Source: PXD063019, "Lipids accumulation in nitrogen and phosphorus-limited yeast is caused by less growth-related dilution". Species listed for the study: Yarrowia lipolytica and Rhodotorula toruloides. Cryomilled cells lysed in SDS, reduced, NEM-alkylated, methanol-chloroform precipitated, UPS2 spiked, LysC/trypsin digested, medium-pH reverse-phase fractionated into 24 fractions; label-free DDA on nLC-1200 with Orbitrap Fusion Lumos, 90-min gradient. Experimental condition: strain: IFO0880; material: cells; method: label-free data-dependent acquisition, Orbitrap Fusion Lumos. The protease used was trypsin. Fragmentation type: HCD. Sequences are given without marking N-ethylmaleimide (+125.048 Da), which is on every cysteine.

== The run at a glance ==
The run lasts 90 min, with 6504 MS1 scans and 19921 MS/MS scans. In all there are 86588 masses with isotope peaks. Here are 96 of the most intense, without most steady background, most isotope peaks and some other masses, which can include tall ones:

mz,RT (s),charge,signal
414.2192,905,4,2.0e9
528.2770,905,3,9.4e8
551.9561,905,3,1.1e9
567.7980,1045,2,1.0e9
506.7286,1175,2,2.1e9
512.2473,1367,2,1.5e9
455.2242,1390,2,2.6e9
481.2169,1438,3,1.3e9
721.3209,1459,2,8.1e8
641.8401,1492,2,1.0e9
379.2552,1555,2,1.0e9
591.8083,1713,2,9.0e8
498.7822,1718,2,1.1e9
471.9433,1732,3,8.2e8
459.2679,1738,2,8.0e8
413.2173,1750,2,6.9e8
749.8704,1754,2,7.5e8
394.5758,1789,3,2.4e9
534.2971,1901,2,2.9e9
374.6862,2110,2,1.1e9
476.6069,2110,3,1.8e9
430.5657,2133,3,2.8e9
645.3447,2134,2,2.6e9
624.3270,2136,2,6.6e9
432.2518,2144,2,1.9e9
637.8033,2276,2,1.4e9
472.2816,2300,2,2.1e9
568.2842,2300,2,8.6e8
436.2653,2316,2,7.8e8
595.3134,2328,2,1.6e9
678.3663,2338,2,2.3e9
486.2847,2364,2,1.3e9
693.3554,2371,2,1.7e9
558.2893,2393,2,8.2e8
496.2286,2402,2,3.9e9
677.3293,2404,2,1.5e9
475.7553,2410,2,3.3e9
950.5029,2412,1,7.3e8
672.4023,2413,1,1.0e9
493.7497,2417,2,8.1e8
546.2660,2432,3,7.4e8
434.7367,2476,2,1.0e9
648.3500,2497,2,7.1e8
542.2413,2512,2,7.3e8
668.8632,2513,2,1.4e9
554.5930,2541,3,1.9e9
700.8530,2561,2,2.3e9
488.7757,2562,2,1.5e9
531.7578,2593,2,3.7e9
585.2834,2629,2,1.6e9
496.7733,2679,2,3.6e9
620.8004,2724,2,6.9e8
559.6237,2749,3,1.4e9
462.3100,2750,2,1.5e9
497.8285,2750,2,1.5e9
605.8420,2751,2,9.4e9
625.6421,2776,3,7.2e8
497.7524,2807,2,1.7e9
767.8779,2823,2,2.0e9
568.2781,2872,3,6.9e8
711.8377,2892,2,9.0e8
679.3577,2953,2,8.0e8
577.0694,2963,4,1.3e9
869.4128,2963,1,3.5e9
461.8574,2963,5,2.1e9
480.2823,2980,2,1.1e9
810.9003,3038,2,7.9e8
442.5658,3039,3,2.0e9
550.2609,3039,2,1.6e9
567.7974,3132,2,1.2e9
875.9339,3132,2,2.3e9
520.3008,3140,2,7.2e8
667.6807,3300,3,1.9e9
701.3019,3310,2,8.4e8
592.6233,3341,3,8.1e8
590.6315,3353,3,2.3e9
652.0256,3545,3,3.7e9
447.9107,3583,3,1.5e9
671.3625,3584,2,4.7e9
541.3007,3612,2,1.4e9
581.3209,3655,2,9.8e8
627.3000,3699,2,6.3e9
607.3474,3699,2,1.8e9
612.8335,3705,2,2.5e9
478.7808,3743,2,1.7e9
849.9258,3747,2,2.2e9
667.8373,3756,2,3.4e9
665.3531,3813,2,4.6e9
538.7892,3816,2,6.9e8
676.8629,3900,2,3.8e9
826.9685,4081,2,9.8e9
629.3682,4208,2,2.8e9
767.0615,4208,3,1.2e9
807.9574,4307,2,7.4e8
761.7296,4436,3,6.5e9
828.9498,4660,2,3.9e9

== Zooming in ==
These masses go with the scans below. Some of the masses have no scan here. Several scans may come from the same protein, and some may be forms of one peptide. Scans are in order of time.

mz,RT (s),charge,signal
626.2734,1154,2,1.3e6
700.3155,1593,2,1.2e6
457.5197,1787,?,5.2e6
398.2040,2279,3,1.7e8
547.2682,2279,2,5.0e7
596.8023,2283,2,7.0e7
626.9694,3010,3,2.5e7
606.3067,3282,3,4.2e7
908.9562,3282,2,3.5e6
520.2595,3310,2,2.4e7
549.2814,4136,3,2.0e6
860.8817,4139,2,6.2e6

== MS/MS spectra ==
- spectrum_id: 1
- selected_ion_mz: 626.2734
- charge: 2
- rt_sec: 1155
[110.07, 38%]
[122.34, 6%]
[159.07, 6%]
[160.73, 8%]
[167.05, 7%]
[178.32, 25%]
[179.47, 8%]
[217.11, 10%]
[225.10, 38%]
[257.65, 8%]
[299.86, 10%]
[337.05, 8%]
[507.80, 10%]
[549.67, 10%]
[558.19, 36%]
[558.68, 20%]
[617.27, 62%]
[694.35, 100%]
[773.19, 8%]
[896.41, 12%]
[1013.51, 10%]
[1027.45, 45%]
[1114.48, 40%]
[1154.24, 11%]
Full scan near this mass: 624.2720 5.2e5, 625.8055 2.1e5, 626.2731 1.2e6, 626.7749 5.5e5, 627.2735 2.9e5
Ions assigned:
694.35	y6
896.41	y8 +SD
1027.45	y9 +M
1114.48	y10 +S
225.10	b2 +HS
558.19	b5 +MSD
617.27	p-H2O^2+
110.07	H immonium
Candidates:
1) HSMSDPGTTYR | 90%
Source protein: Pyruvate dehydrogenase E1 component subunit alpha (RHTO0S_18e00540g, A0A061BKJ2)

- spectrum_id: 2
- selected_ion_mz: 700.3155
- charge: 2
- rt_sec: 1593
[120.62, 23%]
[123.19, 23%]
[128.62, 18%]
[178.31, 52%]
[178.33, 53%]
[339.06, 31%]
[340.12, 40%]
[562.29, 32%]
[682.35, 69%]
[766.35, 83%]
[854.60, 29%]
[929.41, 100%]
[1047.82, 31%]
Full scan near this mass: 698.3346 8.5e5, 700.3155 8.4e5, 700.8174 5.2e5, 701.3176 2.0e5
Ions assigned:
562.29	y6
766.35	y8 +GM[Oxidation]
929.41	y9 +Y
340.12	b3-H2O
Candidates:
1) ENNLYGM[Oxidation]GTSAAR | 90%
Source protein: Pyruvate dehydrogenase E1 component subunit alpha (RHTO0S_18e00540g, A0A061BKJ2)

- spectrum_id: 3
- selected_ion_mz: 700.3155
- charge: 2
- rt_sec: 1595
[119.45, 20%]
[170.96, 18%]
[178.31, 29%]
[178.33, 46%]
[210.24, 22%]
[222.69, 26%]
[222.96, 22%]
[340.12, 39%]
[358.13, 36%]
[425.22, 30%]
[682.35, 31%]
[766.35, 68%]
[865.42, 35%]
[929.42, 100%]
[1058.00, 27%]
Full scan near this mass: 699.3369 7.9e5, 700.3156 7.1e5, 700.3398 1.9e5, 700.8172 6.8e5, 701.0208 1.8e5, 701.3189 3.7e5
Ions assigned:
766.35	y8
929.42	y9 +Y
358.13	b3 +ENN
865.42	y9-CH4SO
340.12	b3-H2O
Candidates:
1) ENNLYGM[Oxidation]GTSAAR | 90%
Source protein: Pyruvate dehydrogenase E1 component subunit alpha (RHTO0S_18e00540g, A0A061BKJ2)

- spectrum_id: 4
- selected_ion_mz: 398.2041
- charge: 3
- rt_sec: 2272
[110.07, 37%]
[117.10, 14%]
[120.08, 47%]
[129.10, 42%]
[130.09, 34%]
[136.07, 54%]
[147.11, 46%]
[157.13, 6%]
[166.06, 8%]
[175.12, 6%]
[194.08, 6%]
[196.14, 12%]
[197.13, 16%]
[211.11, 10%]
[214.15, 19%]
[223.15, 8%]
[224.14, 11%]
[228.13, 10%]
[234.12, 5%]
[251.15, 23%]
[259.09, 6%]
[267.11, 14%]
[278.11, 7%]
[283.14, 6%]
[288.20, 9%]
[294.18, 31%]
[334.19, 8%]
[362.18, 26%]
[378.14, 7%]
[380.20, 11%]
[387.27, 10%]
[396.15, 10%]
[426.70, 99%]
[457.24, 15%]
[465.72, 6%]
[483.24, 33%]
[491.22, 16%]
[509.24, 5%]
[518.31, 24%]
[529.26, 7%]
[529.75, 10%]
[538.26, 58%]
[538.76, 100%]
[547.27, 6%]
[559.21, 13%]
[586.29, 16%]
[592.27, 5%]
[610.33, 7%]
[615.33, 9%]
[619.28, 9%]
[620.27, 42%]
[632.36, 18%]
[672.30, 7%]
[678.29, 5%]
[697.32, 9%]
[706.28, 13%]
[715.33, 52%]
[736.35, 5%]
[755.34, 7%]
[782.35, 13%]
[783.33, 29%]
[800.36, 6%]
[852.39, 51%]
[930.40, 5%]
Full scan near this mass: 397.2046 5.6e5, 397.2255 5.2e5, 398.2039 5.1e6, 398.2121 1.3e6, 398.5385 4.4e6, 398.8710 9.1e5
Ions assigned:
147.11	y1 +K
294.18	y2 +F
457.24	y3 +Y
586.29	y4 +E
715.33	y5 +E
852.39	y6 +H
426.70	y6^2+
483.24	y7^2+ +L
547.27	y8^2+ +Q
228.13	b2 +VQ
736.35	b6
129.10	y1-H2O
130.09	y1-NH3
697.32	y5-H2O
538.26	y8-H2O^2+
538.76	y8-NH3^2+
211.11	b2-NH3
223.15	int. LH-CO
251.15	int. LH
259.09	int. EE
267.11	int. HE
378.14	int. HEE-H2O
396.15	int. HEE
509.24	int. LHEE
559.21	int. HEEY
110.07	H immonium
120.08	F immonium
136.07	Y immonium
Candidates:
1) VQLHEEYFK | 99%
Source protein: Pyruvate dehydrogenase E1 component subunit alpha (RHTO0S_18e00540g, A0A061BKJ2)

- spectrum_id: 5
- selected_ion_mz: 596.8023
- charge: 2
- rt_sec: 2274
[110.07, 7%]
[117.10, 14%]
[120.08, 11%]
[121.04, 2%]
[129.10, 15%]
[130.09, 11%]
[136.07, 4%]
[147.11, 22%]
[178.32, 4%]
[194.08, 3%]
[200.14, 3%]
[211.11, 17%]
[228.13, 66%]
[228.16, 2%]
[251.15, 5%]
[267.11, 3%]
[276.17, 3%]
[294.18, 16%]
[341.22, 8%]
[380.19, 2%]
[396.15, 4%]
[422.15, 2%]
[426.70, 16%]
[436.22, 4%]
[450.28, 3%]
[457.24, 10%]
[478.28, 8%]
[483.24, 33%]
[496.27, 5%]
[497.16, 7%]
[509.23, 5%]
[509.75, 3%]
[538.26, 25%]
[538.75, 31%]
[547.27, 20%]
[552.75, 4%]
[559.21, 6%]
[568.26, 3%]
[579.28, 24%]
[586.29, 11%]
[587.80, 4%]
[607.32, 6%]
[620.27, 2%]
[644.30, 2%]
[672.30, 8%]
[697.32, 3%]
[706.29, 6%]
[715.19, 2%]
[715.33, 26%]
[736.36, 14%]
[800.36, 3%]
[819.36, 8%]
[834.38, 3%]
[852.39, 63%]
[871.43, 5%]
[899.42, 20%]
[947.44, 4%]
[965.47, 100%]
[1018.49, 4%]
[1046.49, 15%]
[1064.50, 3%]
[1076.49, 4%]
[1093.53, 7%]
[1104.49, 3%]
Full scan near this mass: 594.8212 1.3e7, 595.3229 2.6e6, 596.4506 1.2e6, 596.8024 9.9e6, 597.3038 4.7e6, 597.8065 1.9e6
Same neutral mass as scan 4, at another charge and at about the same time. The peaks in common include scan 4's y2, y3, y4, y5, y6, y6^2+, y7^2+ and y8^2+.
Ions assigned:
147.11	y1 +K
294.18	y2 +F
457.24	y3 +Y
586.29	y4 +E
715.33	y5 +E
852.39	y6 +H
426.70	y6^2+
965.47	y7 +L
483.24	y7^2+
1093.53	y8 +Q
547.27	y8^2+
228.13	b2 +VQ
341.22	b3 +L
478.28	b4 +H
607.32	b5 +E
736.36	b6 +E
899.42	b7 +Y
1046.49	b8 +F
129.10	y1-H2O
130.09	y1-NH3
276.17	y2-H2O
697.32	y5-H2O
834.38	y6-H2O
1076.49	y8-NH3
538.26	y8-H2O^2+
538.75	y8-NH3^2+
211.11	b2-NH3
200.14	a2
450.28	a4
871.43	a7
1018.49	a8
587.80	p-H2O^2+
251.15	int. LH
267.11	int. HE
380.19	int. LHE
396.15	int. HEE
422.15	int. EEY
509.23	int. LHEE
559.21	int. HEEY
110.07	H immonium
120.08	F immonium
136.07	Y immonium
Candidates:
1) VQLHEEYFK | 99%
Source protein: Pyruvate dehydrogenase E1 component subunit alpha (RHTO0S_18e00540g, A0A061BKJ2)

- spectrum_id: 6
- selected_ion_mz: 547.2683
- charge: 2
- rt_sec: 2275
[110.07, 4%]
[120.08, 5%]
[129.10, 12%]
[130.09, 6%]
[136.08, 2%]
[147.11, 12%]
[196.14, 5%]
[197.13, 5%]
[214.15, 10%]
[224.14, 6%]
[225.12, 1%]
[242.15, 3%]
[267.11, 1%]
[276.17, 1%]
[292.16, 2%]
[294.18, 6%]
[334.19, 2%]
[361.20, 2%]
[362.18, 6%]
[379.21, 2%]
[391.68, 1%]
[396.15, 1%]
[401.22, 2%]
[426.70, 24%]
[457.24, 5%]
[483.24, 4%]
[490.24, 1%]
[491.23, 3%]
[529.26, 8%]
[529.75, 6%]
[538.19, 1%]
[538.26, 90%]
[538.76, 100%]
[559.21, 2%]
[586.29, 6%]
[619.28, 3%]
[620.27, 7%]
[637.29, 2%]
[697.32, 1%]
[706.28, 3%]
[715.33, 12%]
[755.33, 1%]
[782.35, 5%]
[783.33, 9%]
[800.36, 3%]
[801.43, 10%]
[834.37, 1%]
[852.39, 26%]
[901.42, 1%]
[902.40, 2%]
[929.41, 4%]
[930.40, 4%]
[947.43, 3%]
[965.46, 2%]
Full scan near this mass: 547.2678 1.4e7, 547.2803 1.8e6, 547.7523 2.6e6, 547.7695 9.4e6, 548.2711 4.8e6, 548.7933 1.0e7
Compared with scan 5, the neutral mass is about 99.07 Da lighter. Recurring here: scan 5's y2, y3, y4, y5, y6, y6^2+, y7 and y7^2+. Moved by the same mass: that scan's b3 to 242.15 (b2 here), b4 to 379.21 (b3 here), b6 to 637.29 (b5 here), b7 to 800.36 (b6 here), b8 to 947.43 (b7 here).
Ions assigned:
147.11	y1 +K
294.18	y2 +F
457.24	y3 +Y
586.29	y4 +E
715.33	y5 +E
852.39	y6 +H
426.70	y6^2+
965.46	y7 +L
483.24	y7^2+
242.15	b2 +QL
379.21	b3 +H
637.29	b5 +EE
800.36	b6 +Y
947.43	b7 +F
129.10	y1-H2O
130.09	y1-NH3
276.17	y2-H2O
697.32	y5-H2O
834.37	y6-H2O
224.14	b2-H2O
225.12	b2-NH3
361.20	b3-H2O
362.18	b3-NH3
490.24	b4-H2O
491.23	b4-NH3
619.28	b5-H2O
620.27	b5-NH3
782.35	b6-H2O
783.33	b6-NH3
391.68	b6-H2O^2+
929.41	b7-H2O
930.40	b7-NH3
214.15	a2
538.26	p-H2O^2+
538.76	p-NH3^2+
267.11	int. HE
396.15	int. HEE
559.21	int. HEEY
110.07	H immonium
120.08	F immonium
136.08	Y immonium
Candidates:
1) QLHEEYFK | 99%
Source protein: Pyruvate dehydrogenase E1 component subunit alpha (RHTO0S_18e00540g, A0A061BKJ2)

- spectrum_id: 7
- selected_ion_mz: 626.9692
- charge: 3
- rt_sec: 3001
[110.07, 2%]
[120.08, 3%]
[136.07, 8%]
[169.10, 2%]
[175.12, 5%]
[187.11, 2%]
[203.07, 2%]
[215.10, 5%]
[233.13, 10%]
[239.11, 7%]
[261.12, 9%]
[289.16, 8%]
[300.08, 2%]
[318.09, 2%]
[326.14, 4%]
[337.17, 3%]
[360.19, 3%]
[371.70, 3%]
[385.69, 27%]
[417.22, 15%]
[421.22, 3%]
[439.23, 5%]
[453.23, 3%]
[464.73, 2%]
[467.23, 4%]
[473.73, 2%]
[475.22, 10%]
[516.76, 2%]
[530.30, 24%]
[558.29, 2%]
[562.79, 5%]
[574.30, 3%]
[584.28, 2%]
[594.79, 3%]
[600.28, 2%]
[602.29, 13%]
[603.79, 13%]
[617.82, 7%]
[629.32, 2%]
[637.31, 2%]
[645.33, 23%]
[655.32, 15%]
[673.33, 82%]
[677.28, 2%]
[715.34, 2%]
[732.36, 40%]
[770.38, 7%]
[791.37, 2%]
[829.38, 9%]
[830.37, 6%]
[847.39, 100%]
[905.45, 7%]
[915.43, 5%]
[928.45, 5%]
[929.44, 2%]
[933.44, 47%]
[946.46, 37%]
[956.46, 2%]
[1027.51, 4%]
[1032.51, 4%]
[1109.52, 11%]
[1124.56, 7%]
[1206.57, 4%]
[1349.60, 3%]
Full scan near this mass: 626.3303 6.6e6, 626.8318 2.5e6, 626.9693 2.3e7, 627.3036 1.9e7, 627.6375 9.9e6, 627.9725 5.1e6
Ions assigned:
175.12	y1 +R
289.16	y2 +N
417.22	y3 +Q
530.30	y4 +L
645.33	y5 +D
732.36	y6 +S
847.39	y7 +D
946.46	y8 +V
473.73	y8^2+
1109.52	y9 +Y
1206.57	y10 +P
603.79	y10^2+
239.11	b2 +TH
326.14	b3 +S
439.23	b4 +L
602.29	b5 +Y
673.33	b6 +A
337.17	b6^2+
770.38	b7 +P
385.69	b7^2+
933.44	b8 +Y
467.23	b8^2+
1032.51	b9 +V
516.76	b9^2+
1349.60	b12 +DSD
715.34	y6-NH3
829.38	y7-H2O
830.37	y7-NH3
928.45	y8-H2O
929.44	y8-NH3
464.73	y8-H2O^2+
594.79	y10-H2O^2+
421.22	b4-H2O
584.28	b5-H2O
655.32	b6-H2O
915.43	b8-H2O
574.30	a5
905.45	a8
169.10	int. AP
187.11	int. VD-CO
203.07	int. DS
215.10	int. VD
233.13	int. PY-CO
261.12	int. PY
300.08	int. DSD-H2O
318.09	int. DSD
360.19	int. PYV
475.22	int. PYVD
110.07	H immonium
136.07	Y immonium
Candidates:
1) THSLYAPYVDSDLQNR | 98%
Source protein: RHTO0S25e01310g1_1 (RHTO0S_25e01310g, A0A061BMV2)

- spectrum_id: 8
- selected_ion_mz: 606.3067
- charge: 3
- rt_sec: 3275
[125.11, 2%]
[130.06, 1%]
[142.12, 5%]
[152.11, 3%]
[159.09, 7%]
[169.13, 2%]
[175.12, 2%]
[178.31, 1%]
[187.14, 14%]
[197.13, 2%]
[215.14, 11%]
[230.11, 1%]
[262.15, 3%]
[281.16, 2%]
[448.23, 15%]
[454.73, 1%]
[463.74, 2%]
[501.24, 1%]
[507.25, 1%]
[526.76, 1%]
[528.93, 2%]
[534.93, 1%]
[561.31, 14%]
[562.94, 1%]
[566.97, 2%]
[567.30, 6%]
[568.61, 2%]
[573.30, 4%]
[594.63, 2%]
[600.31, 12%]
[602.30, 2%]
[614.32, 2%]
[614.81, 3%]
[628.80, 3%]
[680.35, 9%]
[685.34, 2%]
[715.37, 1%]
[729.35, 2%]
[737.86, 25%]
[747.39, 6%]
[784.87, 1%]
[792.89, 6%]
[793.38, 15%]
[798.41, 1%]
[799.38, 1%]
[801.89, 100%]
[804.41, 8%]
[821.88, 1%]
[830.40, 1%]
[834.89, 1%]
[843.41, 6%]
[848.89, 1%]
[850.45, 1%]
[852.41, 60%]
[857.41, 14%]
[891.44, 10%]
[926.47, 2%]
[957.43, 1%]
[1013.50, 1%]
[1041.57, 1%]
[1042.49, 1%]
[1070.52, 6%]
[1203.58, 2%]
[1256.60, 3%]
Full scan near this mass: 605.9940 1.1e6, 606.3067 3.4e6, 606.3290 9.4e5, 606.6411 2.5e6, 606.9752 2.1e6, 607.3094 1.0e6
Ions assigned:
175.12	y1 +R
262.15	y2 +S
448.23	y3 +W
561.31	y4 +L
281.16	y4^2+
747.39	y5 +W
804.41	y6 +G
891.44	y7 +S
1203.58	y10 +PSQ
602.30	y10^2+
680.35	y11^2+ +R
737.86	y12^2+ +D
801.89	y13^2+ +Q
534.93	y13^3+
852.41	y14^2+ +T
568.61	y14^3+
215.14	b2 +LT
614.32	b5 +QDR
798.41	b7 +PS
926.47	b8 +Q
463.74	b8^2+
1013.50	b9 +S
507.25	b9^2+
1070.52	b10 +G
1256.60	b11 +W
628.80	b11^2+
685.34	b12^2+ +L
501.24	y8-H2O^2+
729.35	y12-NH3^2+
792.89	y13-H2O^2+
793.38	y13-NH3^2+
843.41	y14-H2O^2+
197.13	b2-H2O
454.73	b8-H2O^2+
526.76	b10-H2O^2+
187.14	a2
600.31	p-H2O^3+
230.11	int. TQ
159.09	W immonium
Candidates:
1) LTQDRPSQSGWLWSR | 99%
Source protein: RHTO0S25e01310g1_1 (RHTO0S_25e01310g, A0A061BMV2)

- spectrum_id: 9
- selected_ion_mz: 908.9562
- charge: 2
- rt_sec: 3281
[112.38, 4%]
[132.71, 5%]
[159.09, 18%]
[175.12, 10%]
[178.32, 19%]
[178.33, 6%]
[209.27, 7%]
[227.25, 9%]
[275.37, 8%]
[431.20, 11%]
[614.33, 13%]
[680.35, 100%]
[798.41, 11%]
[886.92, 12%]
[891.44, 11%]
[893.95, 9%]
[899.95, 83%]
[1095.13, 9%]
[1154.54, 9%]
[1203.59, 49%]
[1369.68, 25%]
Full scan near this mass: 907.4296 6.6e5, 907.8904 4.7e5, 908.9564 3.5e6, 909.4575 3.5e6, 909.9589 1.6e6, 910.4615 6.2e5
Same neutral mass as scan 8, at another charge and at about the same time. Recurring here: scan 8's b5, b7, y1, y7, y10 and y11^2+.
Ions assigned:
175.12	y1 +R
891.44	y7
1203.59	y10 +PSQ
680.35	y11^2+ +R
614.33	b5
798.41	b7 +PS
1369.68	b12
431.20	y3-NH3
899.95	p-H2O^2+
159.09	W immonium
Candidates:
1) LTQDRPSQSGWLWSR | 90%
Source protein: RHTO0S25e01310g1_1 (RHTO0S_25e01310g, A0A061BMV2)

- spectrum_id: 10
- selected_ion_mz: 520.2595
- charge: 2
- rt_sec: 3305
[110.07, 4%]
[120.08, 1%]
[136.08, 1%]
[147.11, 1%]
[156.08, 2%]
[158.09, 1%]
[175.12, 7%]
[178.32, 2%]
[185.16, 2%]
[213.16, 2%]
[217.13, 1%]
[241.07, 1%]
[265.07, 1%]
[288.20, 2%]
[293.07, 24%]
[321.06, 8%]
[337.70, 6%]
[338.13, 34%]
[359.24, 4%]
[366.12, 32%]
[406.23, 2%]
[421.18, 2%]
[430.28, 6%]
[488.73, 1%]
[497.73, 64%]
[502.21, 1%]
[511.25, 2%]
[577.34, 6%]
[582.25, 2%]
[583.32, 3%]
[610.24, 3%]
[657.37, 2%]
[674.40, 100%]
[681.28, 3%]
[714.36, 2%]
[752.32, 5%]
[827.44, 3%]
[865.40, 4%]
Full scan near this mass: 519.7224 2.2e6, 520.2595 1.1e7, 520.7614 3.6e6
Ions assigned:
175.12	y1 +R
288.20	y2 +L
359.24	y3 +A
430.28	y4 +A
577.34	y5 +F
674.40	y6 +P
337.70	y6^2+
406.23	y7^2+ +H
366.12	b2 +CH
610.24	b4 +PF
681.28	b5 +A
752.32	b6 +A
865.40	b7 +L
158.09	y1-NH3
657.37	y6-NH3
338.13	a2
582.25	a4
511.25	p-H2O^2+
110.07	H immonium
120.08	F immonium
Candidates:
1) CHPFAALR | 99%
Source protein: Pyruvate dehydrogenase E1 component subunit alpha (RHTO0S_18e00540g, A0A061BKJ2)

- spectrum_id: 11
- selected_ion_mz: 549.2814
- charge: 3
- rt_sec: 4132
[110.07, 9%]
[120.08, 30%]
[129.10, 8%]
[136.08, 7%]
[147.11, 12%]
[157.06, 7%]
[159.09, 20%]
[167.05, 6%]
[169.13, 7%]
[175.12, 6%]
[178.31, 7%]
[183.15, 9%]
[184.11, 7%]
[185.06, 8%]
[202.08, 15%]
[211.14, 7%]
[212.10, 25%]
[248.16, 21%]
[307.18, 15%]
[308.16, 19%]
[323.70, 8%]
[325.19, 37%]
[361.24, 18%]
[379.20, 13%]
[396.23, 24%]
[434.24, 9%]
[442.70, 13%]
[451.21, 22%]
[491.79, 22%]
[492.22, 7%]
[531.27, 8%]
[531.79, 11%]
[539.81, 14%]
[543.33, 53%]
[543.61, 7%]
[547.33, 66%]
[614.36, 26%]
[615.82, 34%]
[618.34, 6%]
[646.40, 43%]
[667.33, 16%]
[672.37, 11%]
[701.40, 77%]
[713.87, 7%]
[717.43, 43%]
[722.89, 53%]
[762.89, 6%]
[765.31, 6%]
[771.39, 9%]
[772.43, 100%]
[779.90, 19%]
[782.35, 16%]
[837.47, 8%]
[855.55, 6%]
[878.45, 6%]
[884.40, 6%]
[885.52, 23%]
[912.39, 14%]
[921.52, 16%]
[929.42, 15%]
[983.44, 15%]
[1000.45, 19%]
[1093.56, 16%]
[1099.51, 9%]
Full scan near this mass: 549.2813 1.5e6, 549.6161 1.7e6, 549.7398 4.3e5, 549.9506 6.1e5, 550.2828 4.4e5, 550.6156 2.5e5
Ions assigned:
147.11	y1 +K
248.16	y2 +T
361.24	y3 +L
547.33	y4 +W
646.40	y5 +V
323.70	y5^2+
717.43	y6 +A
921.52	y8 +GF
1093.56	y10 +GD
615.82	y11^2+ +H
672.37	y12^2+ +L
722.89	y13^2+ +T
779.90	y14^2+ +N
202.08	b2 +SN
782.35	b8
929.42	b9 +F
1000.45	b10 +A
1099.51	b11 +V
129.10	y1-H2O
713.87	y13-H2O^2+
771.39	y14-NH3^2+
185.06	b2-NH3
765.31	b8-NH3
912.39	b9-NH3
492.22	b10-NH3^2+
543.61	p-NH3^3+
110.07	H immonium
120.08	F immonium
159.09	W immonium
Candidates:
1) SNTLHGDGFAVWLTK | 99%
Source protein: RHTO0S25e01310g1_1 (RHTO0S_25e01310g, A0A061BMV2)

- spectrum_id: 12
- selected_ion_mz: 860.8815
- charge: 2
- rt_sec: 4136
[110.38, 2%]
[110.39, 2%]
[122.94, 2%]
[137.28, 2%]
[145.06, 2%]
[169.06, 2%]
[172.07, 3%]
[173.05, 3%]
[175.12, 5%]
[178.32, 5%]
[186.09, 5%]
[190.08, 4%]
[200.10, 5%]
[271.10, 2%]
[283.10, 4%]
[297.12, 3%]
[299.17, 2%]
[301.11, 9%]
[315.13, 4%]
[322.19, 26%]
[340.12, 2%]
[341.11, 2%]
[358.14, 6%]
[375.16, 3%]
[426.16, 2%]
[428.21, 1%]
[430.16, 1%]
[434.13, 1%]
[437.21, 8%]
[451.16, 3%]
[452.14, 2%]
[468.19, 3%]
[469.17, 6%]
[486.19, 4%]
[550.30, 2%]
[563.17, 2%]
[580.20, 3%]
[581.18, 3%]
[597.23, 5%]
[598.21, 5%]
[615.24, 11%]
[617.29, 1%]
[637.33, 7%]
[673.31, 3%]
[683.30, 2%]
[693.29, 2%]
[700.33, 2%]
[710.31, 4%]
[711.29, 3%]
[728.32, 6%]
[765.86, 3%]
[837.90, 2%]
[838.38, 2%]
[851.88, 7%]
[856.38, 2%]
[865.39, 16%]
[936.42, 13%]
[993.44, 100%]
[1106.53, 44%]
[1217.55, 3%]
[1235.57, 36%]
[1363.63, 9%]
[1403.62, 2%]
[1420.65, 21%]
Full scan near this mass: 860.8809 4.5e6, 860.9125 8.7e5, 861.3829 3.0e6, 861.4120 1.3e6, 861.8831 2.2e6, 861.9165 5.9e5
Ions assigned:
175.12	y1 +R
322.19	y2 +F
437.21	y3 +D
550.30	y4 +I
637.33	y5 +S
865.39	y6 +C
936.42	y7 +A
993.44	y8 +G
1106.53	y9 +I
1235.57	y10 +E
1363.63	y11 +Q
1420.65	y12 +G
173.05	b2 +DG
301.11	b3 +Q
358.14	b4 +G
486.19	b5 +Q
615.24	b6 +E
728.32	b7 +I
856.38	b9 +GA
673.31	y11-H2O^2+
1403.62	y12-NH3
765.86	y13-H2O^2+
283.10	b3-H2O
340.12	b4-H2O
341.11	b4-NH3
468.19	b5-H2O
469.17	b5-NH3
597.23	b6-H2O
598.21	b6-NH3
710.31	b7-H2O
711.29	b7-NH3
145.06	a2
700.33	a7
851.88	p-H2O^2+
186.09	int. GQ
297.12	int. GQE-H2O
315.13	int. GQE
428.21	int. GQEI
Candidates:
1) DGQGQEIGACSIDFR | 99%
Source protein: RHTO0S25e01310g1_1 (RHTO0S_25e01310g, A0A061BMV2)

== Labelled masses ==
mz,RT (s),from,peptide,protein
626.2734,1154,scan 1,HSMSDPGTTYR,Pyruvate dehydrogenase E1 component subunit alpha (A0A061BKJ2)
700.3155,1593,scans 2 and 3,ENNLYGM[Oxidation]GTSAAR,Pyruvate dehydrogenase E1 component subunit alpha (A0A061BKJ2)
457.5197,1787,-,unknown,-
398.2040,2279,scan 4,VQLHEEYFK,Pyruvate dehydrogenase E1 component subunit alpha (A0A061BKJ2)
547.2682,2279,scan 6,QLHEEYFK,Pyruvate dehydrogenase E1 component subunit alpha (A0A061BKJ2)
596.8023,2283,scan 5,VQLHEEYFK,Pyruvate dehydrogenase E1 component subunit alpha (A0A061BKJ2)
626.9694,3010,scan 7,THSLYAPYVDSDLQNR,RHTO0S25e01310g1_1 (A0A061BMV2)
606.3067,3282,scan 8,LTQDRPSQSGWLWSR,RHTO0S25e01310g1_1 (A0A061BMV2)
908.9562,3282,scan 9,LTQDRPSQSGWLWSR,RHTO0S25e01310g1_1 (A0A061BMV2)
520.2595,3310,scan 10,CHPFAALR,Pyruvate dehydrogenase E1 component subunit alpha (A0A061BKJ2)
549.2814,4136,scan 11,SNTLHGDGFAVWLTK,RHTO0S25e01310g1_1 (A0A061BMV2)
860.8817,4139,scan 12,DGQGQEIGACSIDFR,RHTO0S25e01310g1_1 (A0A061BMV2)

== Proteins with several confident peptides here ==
- Scans 1, 2, 3, 4, 5, 6 and 10: 5 peptides of Pyruvate dehydrogenase E1 component subunit alpha (RHTO0S_18e00540g, A0A061BKJ2). These scans cover residues 44-52, 129-136, 234-246 and 303-313 of its 429 residues.
- Scans 7, 8, 9, 11 and 12: 4 peptides of RHTO0S25e01310g1_1 (RHTO0S_25e01310g, A0A061BMV2). These scans cover residues 64-79, 97-111, 131-145 and 198-212 of its 341 residues.